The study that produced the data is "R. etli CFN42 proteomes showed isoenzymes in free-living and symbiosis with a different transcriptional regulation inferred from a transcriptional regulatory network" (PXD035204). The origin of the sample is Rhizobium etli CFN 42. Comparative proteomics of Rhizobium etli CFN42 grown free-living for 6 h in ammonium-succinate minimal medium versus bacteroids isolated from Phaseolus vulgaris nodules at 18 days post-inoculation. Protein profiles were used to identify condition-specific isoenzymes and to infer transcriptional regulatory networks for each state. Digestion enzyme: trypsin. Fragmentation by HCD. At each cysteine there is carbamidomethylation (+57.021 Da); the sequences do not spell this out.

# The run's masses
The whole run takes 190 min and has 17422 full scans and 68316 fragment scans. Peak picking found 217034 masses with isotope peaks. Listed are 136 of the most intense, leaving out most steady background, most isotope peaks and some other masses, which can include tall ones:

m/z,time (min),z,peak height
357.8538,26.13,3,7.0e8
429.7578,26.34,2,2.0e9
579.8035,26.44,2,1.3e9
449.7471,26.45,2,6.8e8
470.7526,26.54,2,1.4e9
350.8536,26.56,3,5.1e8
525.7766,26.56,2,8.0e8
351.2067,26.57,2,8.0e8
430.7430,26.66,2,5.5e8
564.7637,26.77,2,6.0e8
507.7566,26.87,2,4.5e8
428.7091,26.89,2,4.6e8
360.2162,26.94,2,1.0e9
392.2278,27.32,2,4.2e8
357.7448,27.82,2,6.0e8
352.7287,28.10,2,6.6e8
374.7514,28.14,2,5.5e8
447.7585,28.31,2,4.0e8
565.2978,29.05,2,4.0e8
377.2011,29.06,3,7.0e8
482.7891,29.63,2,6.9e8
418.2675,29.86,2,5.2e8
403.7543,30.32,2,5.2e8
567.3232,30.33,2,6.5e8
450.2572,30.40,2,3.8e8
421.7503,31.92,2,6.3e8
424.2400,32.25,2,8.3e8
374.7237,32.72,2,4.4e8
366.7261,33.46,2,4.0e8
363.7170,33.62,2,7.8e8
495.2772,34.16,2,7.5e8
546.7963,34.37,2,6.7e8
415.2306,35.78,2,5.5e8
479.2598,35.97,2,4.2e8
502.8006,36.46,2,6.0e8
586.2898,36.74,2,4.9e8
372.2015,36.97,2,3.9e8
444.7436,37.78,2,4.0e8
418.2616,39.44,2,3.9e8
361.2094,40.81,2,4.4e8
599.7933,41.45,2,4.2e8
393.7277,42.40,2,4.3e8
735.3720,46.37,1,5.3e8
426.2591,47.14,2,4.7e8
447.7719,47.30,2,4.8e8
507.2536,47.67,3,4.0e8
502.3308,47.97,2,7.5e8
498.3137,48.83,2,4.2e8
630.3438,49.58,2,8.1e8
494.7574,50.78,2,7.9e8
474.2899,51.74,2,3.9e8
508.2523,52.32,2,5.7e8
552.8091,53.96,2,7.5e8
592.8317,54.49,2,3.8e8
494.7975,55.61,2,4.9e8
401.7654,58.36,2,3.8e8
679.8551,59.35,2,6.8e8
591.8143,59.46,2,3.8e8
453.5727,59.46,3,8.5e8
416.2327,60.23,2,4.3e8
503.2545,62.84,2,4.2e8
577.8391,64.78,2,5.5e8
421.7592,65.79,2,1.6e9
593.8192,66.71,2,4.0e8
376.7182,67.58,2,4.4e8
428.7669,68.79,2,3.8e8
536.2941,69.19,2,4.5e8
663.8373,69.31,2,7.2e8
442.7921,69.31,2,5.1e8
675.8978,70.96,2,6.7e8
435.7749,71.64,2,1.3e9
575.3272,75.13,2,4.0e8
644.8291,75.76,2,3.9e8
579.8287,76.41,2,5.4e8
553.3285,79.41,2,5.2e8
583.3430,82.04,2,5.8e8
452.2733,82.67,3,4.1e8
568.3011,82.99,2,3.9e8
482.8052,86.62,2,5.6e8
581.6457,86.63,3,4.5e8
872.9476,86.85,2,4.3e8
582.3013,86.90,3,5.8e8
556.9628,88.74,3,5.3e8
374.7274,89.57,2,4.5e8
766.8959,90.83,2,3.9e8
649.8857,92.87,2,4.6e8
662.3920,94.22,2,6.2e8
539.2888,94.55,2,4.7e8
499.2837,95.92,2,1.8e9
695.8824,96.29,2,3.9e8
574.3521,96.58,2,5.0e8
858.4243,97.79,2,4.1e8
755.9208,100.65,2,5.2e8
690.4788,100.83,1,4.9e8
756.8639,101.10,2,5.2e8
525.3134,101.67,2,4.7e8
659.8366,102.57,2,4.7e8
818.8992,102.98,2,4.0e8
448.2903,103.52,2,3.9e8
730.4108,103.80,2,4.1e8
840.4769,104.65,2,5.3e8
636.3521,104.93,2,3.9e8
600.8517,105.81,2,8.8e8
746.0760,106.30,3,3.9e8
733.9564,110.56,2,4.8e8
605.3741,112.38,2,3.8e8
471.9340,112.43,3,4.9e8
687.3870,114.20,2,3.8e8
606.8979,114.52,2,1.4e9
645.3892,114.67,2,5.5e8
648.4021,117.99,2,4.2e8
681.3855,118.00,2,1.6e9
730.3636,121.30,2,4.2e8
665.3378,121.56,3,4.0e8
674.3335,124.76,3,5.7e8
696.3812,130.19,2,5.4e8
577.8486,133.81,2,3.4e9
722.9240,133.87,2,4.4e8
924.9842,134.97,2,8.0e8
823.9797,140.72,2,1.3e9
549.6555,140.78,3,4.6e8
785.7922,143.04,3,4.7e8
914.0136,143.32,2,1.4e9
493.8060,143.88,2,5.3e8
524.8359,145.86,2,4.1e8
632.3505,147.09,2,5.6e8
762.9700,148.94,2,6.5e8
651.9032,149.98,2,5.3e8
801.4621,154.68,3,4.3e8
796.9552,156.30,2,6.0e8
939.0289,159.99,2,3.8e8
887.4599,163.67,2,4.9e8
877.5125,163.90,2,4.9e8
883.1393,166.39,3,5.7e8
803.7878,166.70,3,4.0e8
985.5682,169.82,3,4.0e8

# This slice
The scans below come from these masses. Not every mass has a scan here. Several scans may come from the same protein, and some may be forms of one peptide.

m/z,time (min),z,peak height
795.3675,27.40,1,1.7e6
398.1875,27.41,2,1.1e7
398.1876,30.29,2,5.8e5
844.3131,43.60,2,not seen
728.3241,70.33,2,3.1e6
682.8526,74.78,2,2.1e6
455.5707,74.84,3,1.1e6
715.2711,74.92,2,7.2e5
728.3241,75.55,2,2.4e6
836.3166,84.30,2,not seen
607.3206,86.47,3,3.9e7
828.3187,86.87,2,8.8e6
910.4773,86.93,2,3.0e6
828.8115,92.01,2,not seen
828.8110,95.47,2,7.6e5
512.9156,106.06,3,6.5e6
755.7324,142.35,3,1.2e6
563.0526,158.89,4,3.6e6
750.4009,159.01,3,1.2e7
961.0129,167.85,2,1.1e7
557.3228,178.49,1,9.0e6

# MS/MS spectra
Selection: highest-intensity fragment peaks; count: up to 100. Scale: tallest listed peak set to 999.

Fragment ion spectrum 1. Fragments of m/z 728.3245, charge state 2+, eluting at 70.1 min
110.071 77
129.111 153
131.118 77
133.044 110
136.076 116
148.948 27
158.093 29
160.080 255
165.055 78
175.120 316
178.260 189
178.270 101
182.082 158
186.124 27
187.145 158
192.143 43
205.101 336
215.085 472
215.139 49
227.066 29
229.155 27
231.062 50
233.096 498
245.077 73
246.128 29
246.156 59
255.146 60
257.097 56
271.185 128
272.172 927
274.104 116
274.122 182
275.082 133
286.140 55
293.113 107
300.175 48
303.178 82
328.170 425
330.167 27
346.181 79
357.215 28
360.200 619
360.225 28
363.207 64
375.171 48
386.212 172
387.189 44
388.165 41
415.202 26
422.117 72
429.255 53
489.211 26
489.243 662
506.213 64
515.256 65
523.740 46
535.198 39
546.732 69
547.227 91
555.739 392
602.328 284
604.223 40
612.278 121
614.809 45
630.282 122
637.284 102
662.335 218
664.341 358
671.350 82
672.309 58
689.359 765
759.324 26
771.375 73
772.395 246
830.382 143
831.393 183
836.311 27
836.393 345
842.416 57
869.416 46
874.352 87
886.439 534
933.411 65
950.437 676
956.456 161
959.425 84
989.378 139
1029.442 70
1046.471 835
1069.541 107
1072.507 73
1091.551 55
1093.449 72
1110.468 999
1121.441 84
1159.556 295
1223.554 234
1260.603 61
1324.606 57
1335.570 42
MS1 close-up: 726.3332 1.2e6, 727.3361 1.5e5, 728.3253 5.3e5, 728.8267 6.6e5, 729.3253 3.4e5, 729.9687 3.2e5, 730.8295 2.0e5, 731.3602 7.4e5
Candidate peptides: {"MTICNM[+15.9949]SIEGGAR": "near certain"}
From: 3-isopropylmalate dehydratase large subunit (leuC, Q2K376)
Ions assigned: [(175.120, "y1"), (246.156, "y2"), (303.178, "y3"), (360.200, "y4"), (489.243, "y5"), (602.328, "y6"), (689.359, "y7"), (836.393, "y8"), (950.437, "y9"), (1110.468, "y10"), (555.739, "y10^2+"), (1223.554, "y11"), (612.278, "y11^2+"), (1324.606, "y12"), (233.096, "b2"), (346.181, "b3"), (506.213, "b4"), (158.093, "y1-17"), (671.350, "y7-18"), (772.395, "y8-64"), (886.439, "y9-64"), (933.411, "y9-17"), (1046.471, "y10-64"), (1093.449, "y10-17"), (523.740, "y10-64^2+"), (546.732, "y10-18^2+"), (547.227, "y10-17^2+"), (1159.556, "y11-64"), (1260.603, "y12-64"), (215.085, "b2-18"), (328.170, "b3-18"), (836.311, "b7-18"), (205.101, "a2"), (187.145, "internal TI-28"), (215.139, "internal TI"), (246.128, "internal IC-28"), (274.122, "internal IC"), (275.082, "internal CN"), (330.167, "internal SIE"), (375.171, "internal TIC"), (387.189, "internal SIEG"), (388.165, "internal ICN"), (422.117, "internal CNM[+15.9949]"), (489.211, "internal TICN"), (535.198, "internal ICNM[+15.9949]"), (133.044, "imm C(cam)")]

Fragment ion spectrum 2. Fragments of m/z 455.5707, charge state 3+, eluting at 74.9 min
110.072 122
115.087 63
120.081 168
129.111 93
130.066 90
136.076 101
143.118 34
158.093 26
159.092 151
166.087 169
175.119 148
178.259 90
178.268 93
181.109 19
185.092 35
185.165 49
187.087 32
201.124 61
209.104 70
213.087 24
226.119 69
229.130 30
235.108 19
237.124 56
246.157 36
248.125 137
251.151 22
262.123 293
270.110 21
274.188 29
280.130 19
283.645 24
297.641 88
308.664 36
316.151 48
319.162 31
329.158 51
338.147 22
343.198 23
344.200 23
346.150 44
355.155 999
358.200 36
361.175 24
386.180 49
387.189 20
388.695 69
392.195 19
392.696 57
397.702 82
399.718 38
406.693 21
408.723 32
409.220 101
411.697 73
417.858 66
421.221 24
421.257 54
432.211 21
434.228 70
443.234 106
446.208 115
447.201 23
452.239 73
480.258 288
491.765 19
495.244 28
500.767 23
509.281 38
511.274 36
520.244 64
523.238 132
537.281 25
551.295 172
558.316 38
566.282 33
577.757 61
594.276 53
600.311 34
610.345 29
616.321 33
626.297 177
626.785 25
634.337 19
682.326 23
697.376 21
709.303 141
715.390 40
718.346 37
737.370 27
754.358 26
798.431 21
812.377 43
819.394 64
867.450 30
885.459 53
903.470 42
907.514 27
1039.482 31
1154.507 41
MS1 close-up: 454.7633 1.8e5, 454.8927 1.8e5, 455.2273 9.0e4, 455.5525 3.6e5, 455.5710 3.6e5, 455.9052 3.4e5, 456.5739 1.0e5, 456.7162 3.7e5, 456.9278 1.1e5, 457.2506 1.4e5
Candidate peptides: {"HLVHEVTSPQAF": "near certain"}
From: 3-isopropylmalate dehydratase large subunit (leuC, Q2K376)
Ions assigned: [(166.087, "y1"), (237.124, "y2"), (251.151, "b2"), (616.321, "b5"), (308.664, "b5^2+"), (715.390, "b6"), (358.200, "b6^2+"), (408.723, "b7^2+"), (903.470, "b8"), (452.239, "b8^2+"), (500.767, "b9^2+"), (600.311, "b11^2+"), (697.376, "b6-18"), (798.431, "b7-18"), (399.718, "b7-18^2+"), (885.459, "b8-18"), (443.234, "b8-18^2+"), (491.765, "b9-18^2+"), (110.072, "imm H"), (120.081, "imm F")]

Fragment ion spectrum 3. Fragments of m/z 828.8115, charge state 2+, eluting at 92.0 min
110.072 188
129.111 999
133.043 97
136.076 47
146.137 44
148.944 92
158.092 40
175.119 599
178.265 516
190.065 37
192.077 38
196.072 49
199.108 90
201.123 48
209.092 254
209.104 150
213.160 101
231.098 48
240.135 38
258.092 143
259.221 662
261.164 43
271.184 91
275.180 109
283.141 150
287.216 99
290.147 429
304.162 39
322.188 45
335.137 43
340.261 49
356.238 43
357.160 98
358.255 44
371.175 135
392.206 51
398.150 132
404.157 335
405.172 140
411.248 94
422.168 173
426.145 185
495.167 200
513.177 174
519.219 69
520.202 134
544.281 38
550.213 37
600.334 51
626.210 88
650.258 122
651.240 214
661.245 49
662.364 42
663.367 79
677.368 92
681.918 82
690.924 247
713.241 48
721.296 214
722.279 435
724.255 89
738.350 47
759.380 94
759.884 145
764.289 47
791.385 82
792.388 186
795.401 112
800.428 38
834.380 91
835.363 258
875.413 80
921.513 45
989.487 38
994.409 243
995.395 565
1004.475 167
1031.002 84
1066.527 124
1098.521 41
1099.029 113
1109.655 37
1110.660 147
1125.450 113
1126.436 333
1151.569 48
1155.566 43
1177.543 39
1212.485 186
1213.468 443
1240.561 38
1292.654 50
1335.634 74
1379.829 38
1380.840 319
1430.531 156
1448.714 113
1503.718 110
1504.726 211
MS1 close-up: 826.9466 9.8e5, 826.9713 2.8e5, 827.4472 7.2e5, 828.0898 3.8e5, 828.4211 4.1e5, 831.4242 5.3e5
Candidate peptides: {"EPGCSMCLAMN[+0.9840]DDR": "near certain"}
From: 3-isopropylmalate dehydratase large subunit (leuC, Q2K376)
Ions assigned: [(175.119, "y1"), (290.147, "y2"), (405.172, "y3"), (520.202, "y4"), (651.240, "y5"), (722.279, "y6"), (835.363, "y7"), (995.395, "y8"), (1126.436, "y9"), (1213.468, "y10"), (1430.531, "y12"), (764.289, "y13^2+"), (158.092, "y1-17"), (209.092, "b2-18"), (426.145, "b4-18"), (513.177, "b5-18"), (199.108, "a2"), (133.043, "imm C(cam)")]

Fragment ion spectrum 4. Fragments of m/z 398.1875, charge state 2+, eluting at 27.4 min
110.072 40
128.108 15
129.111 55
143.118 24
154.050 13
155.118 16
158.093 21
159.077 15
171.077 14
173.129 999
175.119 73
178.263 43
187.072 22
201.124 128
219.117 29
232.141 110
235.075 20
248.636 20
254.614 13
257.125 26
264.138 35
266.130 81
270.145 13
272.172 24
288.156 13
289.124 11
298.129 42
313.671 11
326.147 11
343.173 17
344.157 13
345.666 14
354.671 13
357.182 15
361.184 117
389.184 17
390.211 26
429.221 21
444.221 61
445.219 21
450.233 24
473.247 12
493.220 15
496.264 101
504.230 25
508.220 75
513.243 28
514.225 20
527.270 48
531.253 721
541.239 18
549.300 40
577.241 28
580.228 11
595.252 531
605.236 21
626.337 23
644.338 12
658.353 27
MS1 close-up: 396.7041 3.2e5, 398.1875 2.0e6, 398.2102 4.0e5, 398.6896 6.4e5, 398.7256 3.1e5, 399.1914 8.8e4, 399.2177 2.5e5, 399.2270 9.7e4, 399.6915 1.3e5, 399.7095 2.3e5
Candidate peptides: {"SLSM[+15.9949]EGR": "near certain"}
From: 3-isopropylmalate dehydratase large subunit (leuC, Q2K376)
Ions assigned: [(175.119, "y1"), (232.141, "y2"), (361.184, "y3"), (508.220, "y4"), (254.614, "y4^2+"), (595.252, "y5"), (298.129, "y5^2+"), (354.671, "y6^2+"), (201.124, "b2"), (288.156, "b3"), (158.093, "y1-17"), (343.173, "y3-18"), (344.157, "y3-17"), (444.221, "y4-64"), (531.253, "y5-64"), (577.241, "y5-18"), (266.130, "y5-64^2+"), (289.124, "y5-18^2+"), (644.338, "y6-64"), (345.666, "y6-18^2+"), (270.145, "b3-18"), (173.129, "a2"), (389.184, "precursor-18^2+"), (159.077, "internal EG-28"), (187.072, "internal EG"), (235.075, "internal SM[+15.9949]")]

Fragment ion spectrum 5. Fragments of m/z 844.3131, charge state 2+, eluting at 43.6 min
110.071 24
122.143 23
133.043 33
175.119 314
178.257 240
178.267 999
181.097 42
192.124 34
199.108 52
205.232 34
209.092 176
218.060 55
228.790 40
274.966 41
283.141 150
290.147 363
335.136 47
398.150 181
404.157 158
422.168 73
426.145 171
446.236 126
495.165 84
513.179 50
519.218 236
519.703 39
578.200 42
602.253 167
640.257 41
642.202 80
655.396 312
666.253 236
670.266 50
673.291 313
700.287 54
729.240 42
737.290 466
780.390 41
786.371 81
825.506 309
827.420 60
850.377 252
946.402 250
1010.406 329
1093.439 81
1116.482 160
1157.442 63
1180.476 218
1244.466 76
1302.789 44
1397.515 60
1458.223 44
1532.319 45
Compared with scan 3, the neutral mass is about 31.00 Da heavier. Shared peaks include that scan's y1 and y2. Moved by the same mass: scan 3's y9 to 1157.442, y10 to 1244.466.
Candidate peptides: {"EPGCSM[+15.9949]CLAM[+15.9949]NDDR": "near certain"}
From: 3-isopropylmalate dehydratase large subunit (leuC, Q2K376)
Ions assigned: [(175.119, "y1"), (290.147, "y2"), (519.218, "y4"), (666.253, "y5"), (737.290, "y6"), (850.377, "y7"), (1010.406, "y8"), (1157.442, "y9"), (1244.466, "y10"), (602.253, "y5-64"), (673.291, "y6-64"), (786.371, "y7-64"), (946.402, "y8-64"), (1093.439, "y9-64"), (1180.476, "y10-64"), (209.092, "b2-18"), (426.145, "b4-18"), (513.179, "b5-18"), (199.108, "a2"), (133.043, "imm C(cam)")]

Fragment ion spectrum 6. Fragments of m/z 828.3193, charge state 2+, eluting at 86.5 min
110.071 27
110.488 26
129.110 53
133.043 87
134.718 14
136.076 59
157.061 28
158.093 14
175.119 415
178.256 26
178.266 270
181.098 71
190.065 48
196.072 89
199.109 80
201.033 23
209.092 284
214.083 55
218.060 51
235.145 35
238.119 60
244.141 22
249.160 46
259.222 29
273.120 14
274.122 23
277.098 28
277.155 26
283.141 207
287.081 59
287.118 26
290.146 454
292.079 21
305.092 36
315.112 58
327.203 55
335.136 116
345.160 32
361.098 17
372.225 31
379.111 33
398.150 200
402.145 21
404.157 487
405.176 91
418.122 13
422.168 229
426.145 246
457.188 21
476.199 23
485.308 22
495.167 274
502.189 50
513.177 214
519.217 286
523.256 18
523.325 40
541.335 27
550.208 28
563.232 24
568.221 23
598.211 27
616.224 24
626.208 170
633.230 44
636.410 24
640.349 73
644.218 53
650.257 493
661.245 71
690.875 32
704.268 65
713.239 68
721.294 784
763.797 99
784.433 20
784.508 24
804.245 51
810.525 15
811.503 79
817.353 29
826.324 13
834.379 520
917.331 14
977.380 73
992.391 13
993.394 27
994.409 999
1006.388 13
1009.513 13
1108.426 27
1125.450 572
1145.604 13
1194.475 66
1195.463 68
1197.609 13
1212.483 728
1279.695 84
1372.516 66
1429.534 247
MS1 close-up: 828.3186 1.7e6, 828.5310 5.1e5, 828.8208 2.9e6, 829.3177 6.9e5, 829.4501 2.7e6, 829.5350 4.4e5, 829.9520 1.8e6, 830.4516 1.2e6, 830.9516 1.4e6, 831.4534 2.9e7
Relative to scan 3, the neutral mass is about 0.98 Da lighter. Shared peaks include scan 3's y1, y2 and y3. Shifted by that mass: scan 3's y4 to 519.217, y5 to 650.257, y6 to 721.294, y7 to 834.379, y8 to 994.409.
Candidate peptides: {"EPGCSMCLAMNDDR": "near certain"}
From: 3-isopropylmalate dehydratase large subunit (leuC, Q2K376)
Ions assigned: [(175.119, "y1"), (290.146, "y2"), (405.176, "y3"), (519.217, "y4"), (650.257, "y5"), (721.294, "y6"), (834.379, "y7"), (994.409, "y8"), (1125.450, "y9"), (563.232, "y9^2+"), (1212.483, "y10"), (1372.516, "y11"), (1429.534, "y12"), (763.797, "y13^2+"), (1006.388, "b9"), (158.093, "y1-17"), (273.120, "y2-17"), (502.189, "y4-17"), (633.230, "y5-17"), (704.268, "y6-17"), (817.353, "y7-17"), (977.380, "y8-17"), (1108.426, "y9-17"), (1194.475, "y10-18"), (1195.463, "y10-17"), (209.092, "b2-18"), (426.145, "b4-18"), (513.177, "b5-18"), (644.218, "b6-18"), (804.245, "b7-18"), (917.331, "b8-18"), (199.109, "a2"), (190.065, "internal GC-28"), (218.060, "internal GC"), (274.122, "internal CL"), (287.081, "internal GCS-18"), (292.079, "internal MC"), (305.092, "internal GCS"), (315.112, "internal PGC"), (345.160, "internal CLA"), (361.098, "internal CSM-18"), (379.111, "internal CSM"), (402.145, "internal PGCS"), (476.199, "internal MCLA"), (133.043, "imm C(cam)")]

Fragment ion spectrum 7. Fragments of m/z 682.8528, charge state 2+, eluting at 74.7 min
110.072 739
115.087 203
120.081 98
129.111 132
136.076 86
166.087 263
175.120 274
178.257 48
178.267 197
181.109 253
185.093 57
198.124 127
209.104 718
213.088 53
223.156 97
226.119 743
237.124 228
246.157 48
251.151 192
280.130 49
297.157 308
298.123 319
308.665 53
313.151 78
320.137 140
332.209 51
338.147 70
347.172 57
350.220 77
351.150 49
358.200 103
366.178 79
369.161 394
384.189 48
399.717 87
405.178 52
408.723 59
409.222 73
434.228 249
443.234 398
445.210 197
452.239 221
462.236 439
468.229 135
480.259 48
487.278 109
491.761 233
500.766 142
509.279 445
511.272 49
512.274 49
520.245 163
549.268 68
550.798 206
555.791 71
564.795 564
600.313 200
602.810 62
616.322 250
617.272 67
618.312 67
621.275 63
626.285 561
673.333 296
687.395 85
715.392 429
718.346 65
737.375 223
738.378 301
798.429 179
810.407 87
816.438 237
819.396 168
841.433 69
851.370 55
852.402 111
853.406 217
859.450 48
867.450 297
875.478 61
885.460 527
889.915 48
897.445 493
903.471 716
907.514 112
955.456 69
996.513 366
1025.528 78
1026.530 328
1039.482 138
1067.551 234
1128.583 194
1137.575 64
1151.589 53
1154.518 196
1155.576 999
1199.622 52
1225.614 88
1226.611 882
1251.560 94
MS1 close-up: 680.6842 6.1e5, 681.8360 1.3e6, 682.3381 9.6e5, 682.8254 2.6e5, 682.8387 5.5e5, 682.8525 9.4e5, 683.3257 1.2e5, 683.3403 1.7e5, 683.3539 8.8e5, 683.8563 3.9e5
Same neutral mass as scan 2, at another charge and at about the same time. The peaks in common include scan 2's b6^2+, b7^2+, b8, b8^2+, b9^2+, b11^2+, y1 and y2.
Candidate peptides: {"HLVHEVTSPQAF": "near certain"}
From: 3-isopropylmalate dehydratase large subunit (leuC, Q2K376)
Ions assigned: [(166.087, "y1"), (237.124, "y2"), (462.236, "y4"), (549.268, "y5"), (251.151, "b2"), (350.220, "b3"), (487.278, "b4"), (616.322, "b5"), (715.392, "b6"), (358.200, "b6^2+"), (816.438, "b7"), (408.723, "b7^2+"), (903.471, "b8"), (452.239, "b8^2+"), (500.766, "b9^2+"), (1128.583, "b10"), (564.795, "b10^2+"), (1199.622, "b11"), (600.313, "b11^2+"), (347.172, "y3-18"), (445.210, "y4-17"), (332.209, "b3-18"), (798.429, "b7-18"), (399.717, "b7-18^2+"), (885.460, "b8-18"), (443.234, "b8-18^2+"), (491.761, "b9-18^2+"), (555.791, "b10-18^2+"), (223.156, "a2"), (687.395, "a6"), (875.478, "a8"), (297.157, "internal PQA"), (313.151, "internal SPQ"), (366.178, "internal VHE"), (384.189, "internal SPQA"), (110.072, "imm H"), (120.081, "imm F")]

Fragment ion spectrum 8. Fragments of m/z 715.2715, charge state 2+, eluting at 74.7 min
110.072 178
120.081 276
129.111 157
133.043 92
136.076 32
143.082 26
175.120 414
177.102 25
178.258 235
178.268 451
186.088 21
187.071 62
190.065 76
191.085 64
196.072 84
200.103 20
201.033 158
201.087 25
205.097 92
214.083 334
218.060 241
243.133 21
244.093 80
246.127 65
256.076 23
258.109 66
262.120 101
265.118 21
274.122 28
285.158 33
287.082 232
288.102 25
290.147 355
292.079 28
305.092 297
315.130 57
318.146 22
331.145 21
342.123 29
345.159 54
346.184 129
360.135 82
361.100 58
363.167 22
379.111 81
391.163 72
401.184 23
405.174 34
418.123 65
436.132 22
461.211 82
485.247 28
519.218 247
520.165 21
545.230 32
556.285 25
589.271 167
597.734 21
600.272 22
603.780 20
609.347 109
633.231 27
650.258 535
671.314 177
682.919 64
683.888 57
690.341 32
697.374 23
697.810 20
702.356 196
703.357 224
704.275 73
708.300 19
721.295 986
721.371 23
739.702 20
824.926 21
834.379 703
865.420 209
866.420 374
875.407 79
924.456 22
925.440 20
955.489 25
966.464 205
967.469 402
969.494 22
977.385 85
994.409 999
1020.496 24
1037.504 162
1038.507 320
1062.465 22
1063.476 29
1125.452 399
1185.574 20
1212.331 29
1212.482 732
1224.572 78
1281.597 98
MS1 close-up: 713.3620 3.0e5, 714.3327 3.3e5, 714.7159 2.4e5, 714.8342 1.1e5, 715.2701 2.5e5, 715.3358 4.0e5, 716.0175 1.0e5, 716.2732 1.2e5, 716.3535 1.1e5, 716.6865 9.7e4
Against scan 6, this peptide measures about 226.10 Da lighter. The peaks in common include that scan's y3, y4, y5, y6, y7, y8, y9 and y10.
Candidate peptides: {"GCSMCLAMNDDR": "near certain"}
From: 3-isopropylmalate dehydratase large subunit (leuC, Q2K376)
Ions assigned: [(175.120, "y1"), (290.147, "y2"), (405.174, "y3"), (519.218, "y4"), (650.258, "y5"), (721.295, "y6"), (834.379, "y7"), (994.409, "y8"), (1125.452, "y9"), (1212.482, "y10"), (218.060, "b2"), (305.092, "b3"), (436.132, "b4"), (633.231, "y5-17"), (704.275, "y6-17"), (977.385, "y8-17"), (597.734, "y10-18^2+"), (287.082, "b3-18"), (418.123, "b4-18"), (190.065, "a2"), (246.127, "internal CL-28"), (274.122, "internal CL"), (292.079, "internal MC"), (345.159, "internal CLA"), (361.100, "internal CSM-18"), (379.111, "internal CSM"), (133.043, "imm C(cam)")]

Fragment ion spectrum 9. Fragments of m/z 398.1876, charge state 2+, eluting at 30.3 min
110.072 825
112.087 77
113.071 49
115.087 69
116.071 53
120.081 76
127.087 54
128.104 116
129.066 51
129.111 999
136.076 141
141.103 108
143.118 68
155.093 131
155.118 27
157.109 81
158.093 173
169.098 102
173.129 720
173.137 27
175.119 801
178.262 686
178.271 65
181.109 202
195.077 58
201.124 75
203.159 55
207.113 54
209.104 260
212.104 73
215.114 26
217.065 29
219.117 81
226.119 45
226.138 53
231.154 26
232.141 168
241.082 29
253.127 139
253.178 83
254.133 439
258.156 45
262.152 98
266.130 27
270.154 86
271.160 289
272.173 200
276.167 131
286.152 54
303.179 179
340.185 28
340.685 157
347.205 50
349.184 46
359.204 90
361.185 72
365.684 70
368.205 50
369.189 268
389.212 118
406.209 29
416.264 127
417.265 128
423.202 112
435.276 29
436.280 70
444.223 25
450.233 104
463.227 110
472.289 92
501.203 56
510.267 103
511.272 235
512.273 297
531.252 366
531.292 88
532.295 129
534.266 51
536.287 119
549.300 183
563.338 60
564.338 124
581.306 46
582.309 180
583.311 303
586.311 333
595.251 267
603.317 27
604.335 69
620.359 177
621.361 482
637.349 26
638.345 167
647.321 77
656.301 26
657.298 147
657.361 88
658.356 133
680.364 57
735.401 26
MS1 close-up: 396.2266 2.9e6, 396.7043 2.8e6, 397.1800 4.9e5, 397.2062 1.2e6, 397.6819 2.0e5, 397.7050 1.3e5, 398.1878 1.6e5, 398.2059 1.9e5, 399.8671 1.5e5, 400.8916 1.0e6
The same precursor as scan 4, but 3 min later. Shared peaks include scan 4's b2, y1, y2, y3 and y5.
Candidate peptides: {"SLSM[+15.9949]EGR": "very likely"}
From: 3-isopropylmalate dehydratase large subunit (leuC, Q2K376)
Ions assigned: [(175.119, "y1"), (232.141, "y2"), (361.185, "y3"), (595.251, "y5"), (201.124, "b2"), (157.109, "y1-18"), (158.093, "y1-17"), (215.114, "y2-17"), (444.223, "y4-64"), (531.252, "y5-64"), (173.129, "a2"), (112.087, "imm R-17")]

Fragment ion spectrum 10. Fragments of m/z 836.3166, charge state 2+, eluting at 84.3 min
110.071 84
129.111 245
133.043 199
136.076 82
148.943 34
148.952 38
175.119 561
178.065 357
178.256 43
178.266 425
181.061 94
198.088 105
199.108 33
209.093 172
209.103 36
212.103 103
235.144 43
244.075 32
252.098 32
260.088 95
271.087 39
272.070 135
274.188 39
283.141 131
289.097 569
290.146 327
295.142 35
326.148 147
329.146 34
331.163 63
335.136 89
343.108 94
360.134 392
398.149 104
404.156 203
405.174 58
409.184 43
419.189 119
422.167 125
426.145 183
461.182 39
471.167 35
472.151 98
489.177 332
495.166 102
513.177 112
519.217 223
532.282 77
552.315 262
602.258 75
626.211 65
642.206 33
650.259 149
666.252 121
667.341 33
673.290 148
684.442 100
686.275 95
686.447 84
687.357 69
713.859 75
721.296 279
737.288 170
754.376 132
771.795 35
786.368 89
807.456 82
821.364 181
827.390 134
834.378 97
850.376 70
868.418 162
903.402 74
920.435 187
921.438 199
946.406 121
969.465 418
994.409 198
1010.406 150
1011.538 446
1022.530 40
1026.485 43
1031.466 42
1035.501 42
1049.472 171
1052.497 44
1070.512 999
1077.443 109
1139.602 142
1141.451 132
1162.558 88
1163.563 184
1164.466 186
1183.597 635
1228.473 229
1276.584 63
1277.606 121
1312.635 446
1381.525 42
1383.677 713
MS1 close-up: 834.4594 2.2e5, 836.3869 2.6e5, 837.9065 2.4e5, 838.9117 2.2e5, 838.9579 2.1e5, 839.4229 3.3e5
Compared with scan 5, this peptide measures about 15.99 Da lighter. Recurring here: scan 5's y1, y2 and y4. Moved by the same mass: scan 5's y5 to 650.259, y6 to 721.296, y7 to 834.378, y8 to 994.409, y9 to 1141.451.
Candidate peptides: {"EPGCSM[+15.9949]CLAMNDDR": "likely", "EPGCSMCLAM[+15.9949]NDDR": "long shot"}
From: 3-isopropylmalate dehydratase large subunit (leuC, Q2K376)
Ions assigned for the first candidate: [(175.119, "y1"), (290.146, "y2"), (405.174, "y3"), (519.217, "y4"), (650.259, "y5"), (721.296, "y6"), (834.378, "y7"), (994.409, "y8"), (1141.451, "y9"), (1228.473, "y10"), (771.795, "y13^2+"), (409.184, "y7-17^2+"), (1077.443, "y9-64"), (1381.525, "y12-64"), (209.093, "b2-18"), (426.145, "b4-18"), (513.177, "b5-18"), (199.108, "a2"), (133.043, "imm C(cam)")]
Likely interfering peptide: CQAEITTNSDYTIR, 2+, precursor 836.39. Ions: b2 289.097, b3 360.134, b4 489.177, y4 552.315, b5 602.258, y5 667.341, y6 754.376, y7 868.418, y8 969.465, y9 1070.512, y10 1183.597, y11 1312.635, y12 1383.677

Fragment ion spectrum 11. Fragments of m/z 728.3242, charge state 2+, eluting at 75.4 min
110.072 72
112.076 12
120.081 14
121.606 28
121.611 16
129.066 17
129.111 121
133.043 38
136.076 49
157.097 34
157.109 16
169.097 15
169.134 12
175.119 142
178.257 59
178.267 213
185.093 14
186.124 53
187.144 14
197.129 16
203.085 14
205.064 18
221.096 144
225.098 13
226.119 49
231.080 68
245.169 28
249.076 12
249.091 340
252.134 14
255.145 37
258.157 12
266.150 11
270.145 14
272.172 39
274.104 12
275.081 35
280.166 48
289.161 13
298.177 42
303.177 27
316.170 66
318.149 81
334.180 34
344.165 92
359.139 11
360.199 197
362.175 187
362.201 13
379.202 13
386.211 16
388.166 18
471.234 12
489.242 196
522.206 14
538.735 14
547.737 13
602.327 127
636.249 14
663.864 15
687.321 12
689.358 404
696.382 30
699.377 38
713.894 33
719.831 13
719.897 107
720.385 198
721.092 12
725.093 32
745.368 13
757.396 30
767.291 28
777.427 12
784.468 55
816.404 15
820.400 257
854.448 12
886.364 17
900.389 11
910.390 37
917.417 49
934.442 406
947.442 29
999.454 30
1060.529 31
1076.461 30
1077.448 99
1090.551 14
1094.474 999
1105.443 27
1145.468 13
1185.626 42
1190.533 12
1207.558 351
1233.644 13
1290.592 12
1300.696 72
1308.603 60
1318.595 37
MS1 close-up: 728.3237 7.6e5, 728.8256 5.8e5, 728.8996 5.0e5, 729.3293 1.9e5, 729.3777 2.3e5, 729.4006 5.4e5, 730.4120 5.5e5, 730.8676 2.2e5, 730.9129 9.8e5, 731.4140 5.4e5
The same precursor as scan 1, but 5 min later. A modification may sit on another residue here, which would move the fragments between the two sites. Shared peaks include that scan's y1, y3, y4, y5, y6 and y7.
Candidate peptides: {"M[+15.9949]TICNMSIEGGAR": "near certain"}
From: 3-isopropylmalate dehydratase large subunit (leuC, Q2K376)
Ions assigned: [(175.119, "y1"), (303.177, "y3"), (360.199, "y4"), (489.242, "y5"), (602.327, "y6"), (689.358, "y7"), (820.400, "y8"), (934.442, "y9"), (1094.474, "y10"), (547.737, "y10^2+"), (1207.558, "y11"), (1308.603, "y12"), (249.091, "b2"), (362.175, "b3"), (522.206, "b4"), (636.249, "b5"), (767.291, "b6"), (157.109, "y1-18"), (471.234, "y5-18"), (917.417, "y9-17"), (1076.461, "y10-18"), (1077.448, "y10-17"), (538.735, "y10-18^2+"), (1190.533, "y11-17"), (1290.592, "y12-18"), (185.093, "b2-64"), (231.080, "b2-18"), (298.177, "b3-64"), (344.165, "b3-18"), (221.096, "a2"), (334.180, "a3"), (129.066, "internal GA"), (275.081, "internal CN"), (388.166, "internal ICN"), (133.043, "imm C(cam)")]

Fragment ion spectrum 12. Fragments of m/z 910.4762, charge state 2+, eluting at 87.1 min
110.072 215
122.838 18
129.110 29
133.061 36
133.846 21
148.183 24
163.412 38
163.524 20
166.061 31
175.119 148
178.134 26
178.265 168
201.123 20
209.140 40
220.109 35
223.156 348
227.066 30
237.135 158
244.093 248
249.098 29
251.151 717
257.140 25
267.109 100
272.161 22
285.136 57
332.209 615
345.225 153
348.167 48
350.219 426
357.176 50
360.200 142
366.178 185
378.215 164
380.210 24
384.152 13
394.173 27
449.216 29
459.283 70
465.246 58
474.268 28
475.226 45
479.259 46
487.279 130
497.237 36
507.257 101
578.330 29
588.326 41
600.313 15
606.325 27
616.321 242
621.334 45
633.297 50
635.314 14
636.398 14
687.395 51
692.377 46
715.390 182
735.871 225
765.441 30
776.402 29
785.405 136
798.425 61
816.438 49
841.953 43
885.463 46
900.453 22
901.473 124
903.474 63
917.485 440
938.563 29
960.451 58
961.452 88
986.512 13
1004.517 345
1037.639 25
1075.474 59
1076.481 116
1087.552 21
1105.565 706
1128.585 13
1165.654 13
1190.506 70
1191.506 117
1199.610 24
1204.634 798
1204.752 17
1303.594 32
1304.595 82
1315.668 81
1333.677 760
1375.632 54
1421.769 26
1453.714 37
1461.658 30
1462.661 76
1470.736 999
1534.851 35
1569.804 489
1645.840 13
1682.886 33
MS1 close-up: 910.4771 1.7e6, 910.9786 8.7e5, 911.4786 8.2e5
Compared with scan 7, the neutral mass is about 455.25 Da heavier. The peaks in common include scan 7's b4, b5, b6, b7, b8, b10, b11 and b11^2+. Shifted by that mass: that scan's y1 to 621.334 (y5 here), y2 to 692.377 (y6 here), y4 to 917.485 (y8 here), y5 to 1004.517 (y9 here).
Candidate peptides: {"HLVHEVTSPQAFEGLR": "near certain"}
From: 3-isopropylmalate dehydratase large subunit (leuC, Q2K376)
Ions assigned: [(175.119, "y1"), (345.225, "y3"), (474.268, "y4"), (621.334, "y5"), (692.377, "y6"), (917.485, "y8"), (1004.517, "y9"), (1105.565, "y10"), (1204.634, "y11"), (1333.677, "y12"), (1470.736, "y13"), (735.871, "y13^2+"), (1569.804, "y14"), (785.405, "y14^2+"), (1682.886, "y15"), (841.953, "y15^2+"), (251.151, "b2"), (350.219, "b3"), (487.279, "b4"), (616.321, "b5"), (715.390, "b6"), (816.438, "b7"), (903.474, "b8"), (1128.585, "b10"), (1199.610, "b11"), (600.313, "b11^2+"), (1645.840, "b15"), (900.453, "y8-17"), (986.512, "y9-18"), (1087.552, "y10-18"), (1315.668, "y12-18"), (1453.714, "y13-17"), (776.402, "y14-18^2+"), (332.209, "b3-18"), (798.425, "b7-18"), (885.463, "b8-18"), (223.156, "a2"), (459.283, "a4"), (588.326, "a5"), (687.395, "a6"), (901.473, "precursor-18^2+"), (201.123, "internal VT"), (209.140, "internal VH-28"), (237.135, "internal VH"), (249.098, "internal HE-18"), (267.109, "internal HE"), (348.167, "internal VHE-18"), (366.178, "internal VHE"), (465.246, "internal VHEV"), (479.259, "internal LVHE"), (110.072, "imm H")]

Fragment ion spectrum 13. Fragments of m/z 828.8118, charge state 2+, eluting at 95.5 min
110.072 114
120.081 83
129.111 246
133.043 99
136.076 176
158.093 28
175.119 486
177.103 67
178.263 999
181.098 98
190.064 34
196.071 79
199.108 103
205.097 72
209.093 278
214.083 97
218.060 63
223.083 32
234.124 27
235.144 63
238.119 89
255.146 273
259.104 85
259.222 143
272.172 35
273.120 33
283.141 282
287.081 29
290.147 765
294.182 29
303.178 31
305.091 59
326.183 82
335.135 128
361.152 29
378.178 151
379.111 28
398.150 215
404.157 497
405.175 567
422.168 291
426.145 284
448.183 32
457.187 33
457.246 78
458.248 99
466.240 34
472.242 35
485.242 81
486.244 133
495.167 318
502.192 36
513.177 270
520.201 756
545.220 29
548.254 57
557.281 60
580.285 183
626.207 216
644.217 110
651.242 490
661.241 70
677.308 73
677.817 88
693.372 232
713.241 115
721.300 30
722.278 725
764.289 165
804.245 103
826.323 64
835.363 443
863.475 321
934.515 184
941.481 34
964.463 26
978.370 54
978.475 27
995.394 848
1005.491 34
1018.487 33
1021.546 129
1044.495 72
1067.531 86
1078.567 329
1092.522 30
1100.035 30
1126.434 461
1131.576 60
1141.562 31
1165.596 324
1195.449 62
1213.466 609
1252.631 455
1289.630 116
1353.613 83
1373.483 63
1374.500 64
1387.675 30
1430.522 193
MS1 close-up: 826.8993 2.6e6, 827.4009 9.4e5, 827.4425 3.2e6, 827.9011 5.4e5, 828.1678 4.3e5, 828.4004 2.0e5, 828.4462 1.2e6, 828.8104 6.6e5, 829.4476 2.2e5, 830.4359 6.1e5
The same precursor as scan 3, but 3 min later. Shared peaks include scan 3's y5, y6, y7, y8, y9, y10, y12 and y13^2+.
Candidate peptides: {"EPGCSMCLAMN[+0.9840]DDR": "near certain"}
From: 3-isopropylmalate dehydratase large subunit (leuC, Q2K376)
Ions assigned: [(175.119, "y1"), (290.147, "y2"), (405.175, "y3"), (520.201, "y4"), (651.242, "y5"), (722.278, "y6"), (835.363, "y7"), (995.394, "y8"), (1126.434, "y9"), (1213.466, "y10"), (1430.522, "y12"), (764.289, "y13^2+"), (158.093, "y1-17"), (273.120, "y2-17"), (502.192, "y4-18"), (978.370, "y8-17"), (1195.449, "y10-18"), (209.093, "b2-18"), (426.145, "b4-18"), (513.177, "b5-18"), (644.217, "b6-18"), (804.245, "b7-18"), (199.108, "a2"), (190.064, "internal GC-28"), (218.060, "internal GC"), (287.081, "internal GCS-18"), (305.091, "internal GCS"), (379.111, "internal CSM"), (133.043, "imm C(cam)")]

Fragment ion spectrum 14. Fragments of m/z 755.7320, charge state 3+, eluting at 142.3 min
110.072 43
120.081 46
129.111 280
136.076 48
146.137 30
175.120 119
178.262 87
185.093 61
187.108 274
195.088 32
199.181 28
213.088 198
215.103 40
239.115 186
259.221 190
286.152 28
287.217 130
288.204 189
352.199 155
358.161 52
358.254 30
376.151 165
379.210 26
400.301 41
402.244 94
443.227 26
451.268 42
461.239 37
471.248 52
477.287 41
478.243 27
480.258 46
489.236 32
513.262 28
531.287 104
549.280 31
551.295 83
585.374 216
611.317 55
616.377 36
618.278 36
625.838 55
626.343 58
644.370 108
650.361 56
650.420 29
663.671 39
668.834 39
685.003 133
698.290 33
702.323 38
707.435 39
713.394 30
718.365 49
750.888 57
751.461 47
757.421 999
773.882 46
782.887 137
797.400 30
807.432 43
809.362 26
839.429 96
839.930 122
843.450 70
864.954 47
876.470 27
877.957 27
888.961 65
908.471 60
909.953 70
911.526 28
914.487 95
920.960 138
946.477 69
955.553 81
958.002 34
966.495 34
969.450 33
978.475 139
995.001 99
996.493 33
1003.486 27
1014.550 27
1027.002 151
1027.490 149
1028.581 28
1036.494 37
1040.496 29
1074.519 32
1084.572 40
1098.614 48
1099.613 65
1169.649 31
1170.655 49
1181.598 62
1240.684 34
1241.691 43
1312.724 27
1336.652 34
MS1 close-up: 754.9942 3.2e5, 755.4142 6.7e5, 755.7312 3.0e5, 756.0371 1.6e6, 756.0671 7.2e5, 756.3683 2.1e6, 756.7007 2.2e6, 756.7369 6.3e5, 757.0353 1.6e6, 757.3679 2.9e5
Candidate peptides: {"THLVSPTM[+15.9949]AAAAAIAGHFVDIR": "very likely"}
From: 3-isopropylmalate dehydratase large subunit (leuC, Q2K376)
Ions assigned: [(175.120, "y1"), (288.204, "y2"), (843.450, "y7"), (914.487, "y8"), (1098.614, "y10"), (1169.649, "y11"), (1240.684, "y12"), (239.115, "b2"), (352.199, "b3"), (451.268, "b4"), (513.262, "b10^2+"), (110.072, "imm H"), (120.081, "imm F"), (1241.691, "y12 M+1")]

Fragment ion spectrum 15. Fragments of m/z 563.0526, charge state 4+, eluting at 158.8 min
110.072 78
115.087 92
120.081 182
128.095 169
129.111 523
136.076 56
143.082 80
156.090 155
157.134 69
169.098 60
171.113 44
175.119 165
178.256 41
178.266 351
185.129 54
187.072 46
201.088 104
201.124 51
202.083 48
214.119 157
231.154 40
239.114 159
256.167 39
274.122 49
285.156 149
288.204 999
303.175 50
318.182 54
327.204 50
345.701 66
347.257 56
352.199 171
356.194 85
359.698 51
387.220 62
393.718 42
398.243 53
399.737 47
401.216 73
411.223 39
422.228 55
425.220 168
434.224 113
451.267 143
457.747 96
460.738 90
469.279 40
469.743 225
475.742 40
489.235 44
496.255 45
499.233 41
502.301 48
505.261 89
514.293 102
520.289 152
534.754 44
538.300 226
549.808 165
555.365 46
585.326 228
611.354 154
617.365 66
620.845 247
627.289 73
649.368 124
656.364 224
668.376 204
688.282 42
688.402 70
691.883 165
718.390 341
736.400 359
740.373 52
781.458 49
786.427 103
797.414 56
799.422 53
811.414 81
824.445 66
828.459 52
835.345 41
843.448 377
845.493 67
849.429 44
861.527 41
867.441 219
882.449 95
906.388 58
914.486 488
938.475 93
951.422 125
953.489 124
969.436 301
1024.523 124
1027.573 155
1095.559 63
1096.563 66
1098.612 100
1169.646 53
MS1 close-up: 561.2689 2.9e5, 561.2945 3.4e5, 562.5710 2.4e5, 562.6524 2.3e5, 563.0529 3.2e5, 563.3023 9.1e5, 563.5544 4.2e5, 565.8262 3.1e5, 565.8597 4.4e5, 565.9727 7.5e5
Compared with scan 14, the neutral mass is about 15.99 Da lighter. The peaks in common include scan 14's b3, b4, y1, y2, y7, y8, y10 and y11. Moved by the same mass, divided by the ion's charge: scan 14's b10^2+ to 505.261.
Candidate peptides: {"THLVSPTMAAAAAIAGHFVDIR": "near certain"}
From: 3-isopropylmalate dehydratase large subunit (leuC, Q2K376)
Ions assigned: [(175.119, "y1"), (288.204, "y2"), (502.301, "y4"), (649.368, "y5"), (786.427, "y6"), (393.718, "y6^2+"), (843.448, "y7"), (422.228, "y7^2+"), (914.486, "y8"), (457.747, "y8^2+"), (1027.573, "y9"), (514.293, "y9^2+"), (1098.612, "y10"), (549.808, "y10^2+"), (1169.646, "y11"), (585.326, "y11^2+"), (620.845, "y12^2+"), (656.364, "y13^2+"), (691.883, "y14^2+"), (239.114, "b2"), (352.199, "b3"), (451.267, "b4"), (538.300, "b5"), (318.182, "b6^2+"), (736.400, "b7"), (867.441, "b8"), (434.224, "b8^2+"), (938.475, "b9"), (469.743, "b9^2+"), (505.261, "b10^2+"), (520.289, "b5-18"), (718.390, "b7-18"), (359.698, "b7-18^2+"), (849.429, "b8-18"), (425.220, "b8-18^2+"), (460.738, "b9-18^2+"), (496.255, "b10-18^2+"), (115.087, "internal AA-28"), (143.082, "internal AA"), (157.134, "internal AI-28"), (185.129, "internal AI"), (214.119, "internal AAA"), (256.167, "internal AAI"), (274.122, "internal MAA"), (285.156, "internal AAAA"), (327.204, "internal AAAI"), (499.233, "internal HFVD"), (110.072, "imm H"), (120.081, "imm F")]

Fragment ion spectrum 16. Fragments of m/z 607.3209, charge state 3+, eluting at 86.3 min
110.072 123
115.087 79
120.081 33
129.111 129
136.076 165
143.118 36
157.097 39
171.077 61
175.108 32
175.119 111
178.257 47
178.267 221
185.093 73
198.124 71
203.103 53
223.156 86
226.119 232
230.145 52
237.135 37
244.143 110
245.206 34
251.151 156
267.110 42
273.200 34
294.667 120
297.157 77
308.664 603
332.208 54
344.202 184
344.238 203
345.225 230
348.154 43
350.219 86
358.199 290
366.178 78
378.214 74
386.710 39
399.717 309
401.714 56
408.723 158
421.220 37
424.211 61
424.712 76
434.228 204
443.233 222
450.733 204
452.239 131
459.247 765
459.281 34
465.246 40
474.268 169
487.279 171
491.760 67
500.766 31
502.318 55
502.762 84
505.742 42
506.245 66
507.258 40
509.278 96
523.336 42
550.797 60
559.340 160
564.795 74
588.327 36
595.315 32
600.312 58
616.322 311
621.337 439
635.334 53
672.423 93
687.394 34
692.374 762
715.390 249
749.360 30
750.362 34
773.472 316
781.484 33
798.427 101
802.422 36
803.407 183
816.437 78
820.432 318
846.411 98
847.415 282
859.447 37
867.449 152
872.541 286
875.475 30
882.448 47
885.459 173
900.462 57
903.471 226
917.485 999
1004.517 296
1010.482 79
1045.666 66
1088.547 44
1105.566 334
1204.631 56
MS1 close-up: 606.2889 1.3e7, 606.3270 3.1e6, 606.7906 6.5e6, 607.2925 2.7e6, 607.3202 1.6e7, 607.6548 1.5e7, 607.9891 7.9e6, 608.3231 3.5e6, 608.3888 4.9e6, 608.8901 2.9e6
The same neutral mass as scan 12, in a different charge state. Recurring here: scan 12's y3, y4, y5, y6, y8, y9, y10 and y11.
Candidate peptides: {"HLVHEVTSPQAFEGLR": "near certain"}
From: 3-isopropylmalate dehydratase large subunit (leuC, Q2K376)
Ions assigned: [(175.119, "y1"), (345.225, "y3"), (474.268, "y4"), (621.337, "y5"), (692.374, "y6"), (820.432, "y7"), (917.485, "y8"), (459.247, "y8^2+"), (1004.517, "y9"), (502.762, "y9^2+"), (1105.566, "y10"), (1204.631, "y11"), (251.151, "b2"), (350.219, "b3"), (487.279, "b4"), (244.143, "b4^2+"), (616.322, "b5"), (308.664, "b5^2+"), (715.390, "b6"), (358.199, "b6^2+"), (816.437, "b7"), (408.723, "b7^2+"), (903.471, "b8"), (452.239, "b8^2+"), (500.766, "b9^2+"), (564.795, "b10^2+"), (600.312, "b11^2+"), (802.422, "y7-18"), (803.407, "y7-17"), (401.714, "y7-18^2+"), (900.462, "y8-17"), (450.733, "y8-17^2+"), (1088.547, "y10-17"), (332.208, "b3-18"), (798.427, "b7-18"), (399.717, "b7-18^2+"), (885.459, "b8-18"), (443.233, "b8-18^2+"), (491.760, "b9-18^2+"), (223.156, "a2"), (459.281, "a4"), (588.327, "a5"), (687.394, "a6"), (875.475, "a8"), (157.097, "internal SP-28"), (185.093, "internal SP"), (198.124, "internal PQ-28"), (226.119, "internal PQ"), (237.135, "internal VH"), (267.110, "internal HE"), (297.157, "internal PQA"), (348.154, "internal AFE"), (366.178, "internal VHE"), (465.246, "internal VHEV"), (110.072, "imm H"), (120.081, "imm F")]

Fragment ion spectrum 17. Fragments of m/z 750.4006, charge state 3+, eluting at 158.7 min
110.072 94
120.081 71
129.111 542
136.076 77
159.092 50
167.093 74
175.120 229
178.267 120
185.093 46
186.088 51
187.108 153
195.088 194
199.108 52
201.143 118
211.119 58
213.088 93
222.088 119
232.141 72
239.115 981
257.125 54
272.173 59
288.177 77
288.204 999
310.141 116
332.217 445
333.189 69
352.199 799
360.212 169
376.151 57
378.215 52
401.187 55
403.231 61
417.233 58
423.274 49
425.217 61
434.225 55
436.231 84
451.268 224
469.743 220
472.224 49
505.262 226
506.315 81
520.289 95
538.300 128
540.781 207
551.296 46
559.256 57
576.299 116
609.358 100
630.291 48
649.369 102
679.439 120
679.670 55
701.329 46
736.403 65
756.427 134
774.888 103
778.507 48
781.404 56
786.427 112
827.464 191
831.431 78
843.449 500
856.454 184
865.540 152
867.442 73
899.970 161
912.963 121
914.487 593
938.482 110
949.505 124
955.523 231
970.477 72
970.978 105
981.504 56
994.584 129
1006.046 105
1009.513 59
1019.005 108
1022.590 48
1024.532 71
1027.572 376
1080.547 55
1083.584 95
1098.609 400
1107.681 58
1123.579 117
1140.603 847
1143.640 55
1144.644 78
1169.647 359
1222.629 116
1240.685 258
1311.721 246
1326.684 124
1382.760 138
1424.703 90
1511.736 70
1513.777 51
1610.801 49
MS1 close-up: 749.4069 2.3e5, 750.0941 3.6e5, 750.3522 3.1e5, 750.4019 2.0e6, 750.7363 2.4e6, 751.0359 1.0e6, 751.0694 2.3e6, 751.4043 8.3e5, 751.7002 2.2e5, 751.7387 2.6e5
Same neutral mass as scan 15, in a different charge state and at about the same time. Recurring here: scan 15's y2, y5, y6, y7, y8, y9, y10 and y11.
Candidate peptides: {"THLVSPTMAAAAAIAGHFVDIR": "near certain"}
From: 3-isopropylmalate dehydratase large subunit (leuC, Q2K376)
Ions assigned: [(175.120, "y1"), (288.204, "y2"), (403.231, "y3"), (649.369, "y5"), (786.427, "y6"), (843.449, "y7"), (914.487, "y8"), (1027.572, "y9"), (1098.609, "y10"), (1169.647, "y11"), (1240.685, "y12"), (1311.721, "y13"), (1382.760, "y14"), (856.454, "y17^2+"), (899.970, "y18^2+"), (949.505, "y19^2+"), (1006.046, "y20^2+"), (239.115, "b2"), (352.199, "b3"), (451.268, "b4"), (538.300, "b5"), (736.403, "b7"), (867.442, "b8"), (434.225, "b8^2+"), (938.482, "b9"), (469.743, "b9^2+"), (1009.513, "b10"), (505.262, "b10^2+"), (1080.547, "b11"), (540.781, "b11^2+"), (576.299, "b12^2+"), (1222.629, "b13"), (981.504, "b20^2+"), (520.289, "b5-18"), (425.217, "b8-18^2+"), (211.119, "a2"), (423.274, "a4"), (167.093, "internal GH-28"), (185.093, "internal SP"), (187.108, "internal VS"), (195.088, "internal GH"), (199.108, "internal PT"), (401.187, "internal PTMA"), (472.224, "internal PTMAA"), (110.072, "imm H"), (120.081, "imm F")]

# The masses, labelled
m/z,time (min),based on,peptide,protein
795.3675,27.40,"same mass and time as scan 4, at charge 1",SLSM[+15.9949]EGR,leuC
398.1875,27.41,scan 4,SLSM[+15.9949]EGR,leuC
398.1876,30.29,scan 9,SLSM[+15.9949]EGR,leuC
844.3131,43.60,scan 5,EPGCSM[+15.9949]CLAM[+15.9949]NDDR,leuC
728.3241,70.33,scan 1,MTICNM[+15.9949]SIEGGAR,leuC
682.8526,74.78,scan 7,HLVHEVTSPQAF,leuC
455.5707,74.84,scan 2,HLVHEVTSPQAF,leuC
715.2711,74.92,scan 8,GCSMCLAMNDDR,leuC
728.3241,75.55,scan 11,M[+15.9949]TICNMSIEGGAR,leuC
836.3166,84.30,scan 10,EPGCSM[+15.9949]CLAMNDDR (site uncertain),leuC
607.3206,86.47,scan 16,HLVHEVTSPQAFEGLR,leuC
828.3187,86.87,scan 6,EPGCSMCLAMNDDR,leuC
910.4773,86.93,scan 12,HLVHEVTSPQAFEGLR,leuC
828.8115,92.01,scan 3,EPGCSMCLAMN[+0.9840]DDR,leuC
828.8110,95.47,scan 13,EPGCSMCLAMN[+0.9840]DDR,leuC
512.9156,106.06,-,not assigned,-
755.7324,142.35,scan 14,THLVSPTM[+15.9949]AAAAAIAGHFVDIR,leuC
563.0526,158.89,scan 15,THLVSPTMAAAAAIAGHFVDIR,leuC
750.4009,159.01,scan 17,THLVSPTMAAAAAIAGHFVDIR,leuC
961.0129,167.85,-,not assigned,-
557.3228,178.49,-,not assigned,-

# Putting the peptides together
- Scans 1, 2, 3, 4, 5, 6, 7, 8, 9, 10, 11, 12, 13, 14, 15, 16 and 17: 7 peptides of 3-isopropylmalate dehydratase large subunit (leuC, Q2K376). These scans cover residues 32-47, 213-232, 407-420 and 445-466 of its 469 residues.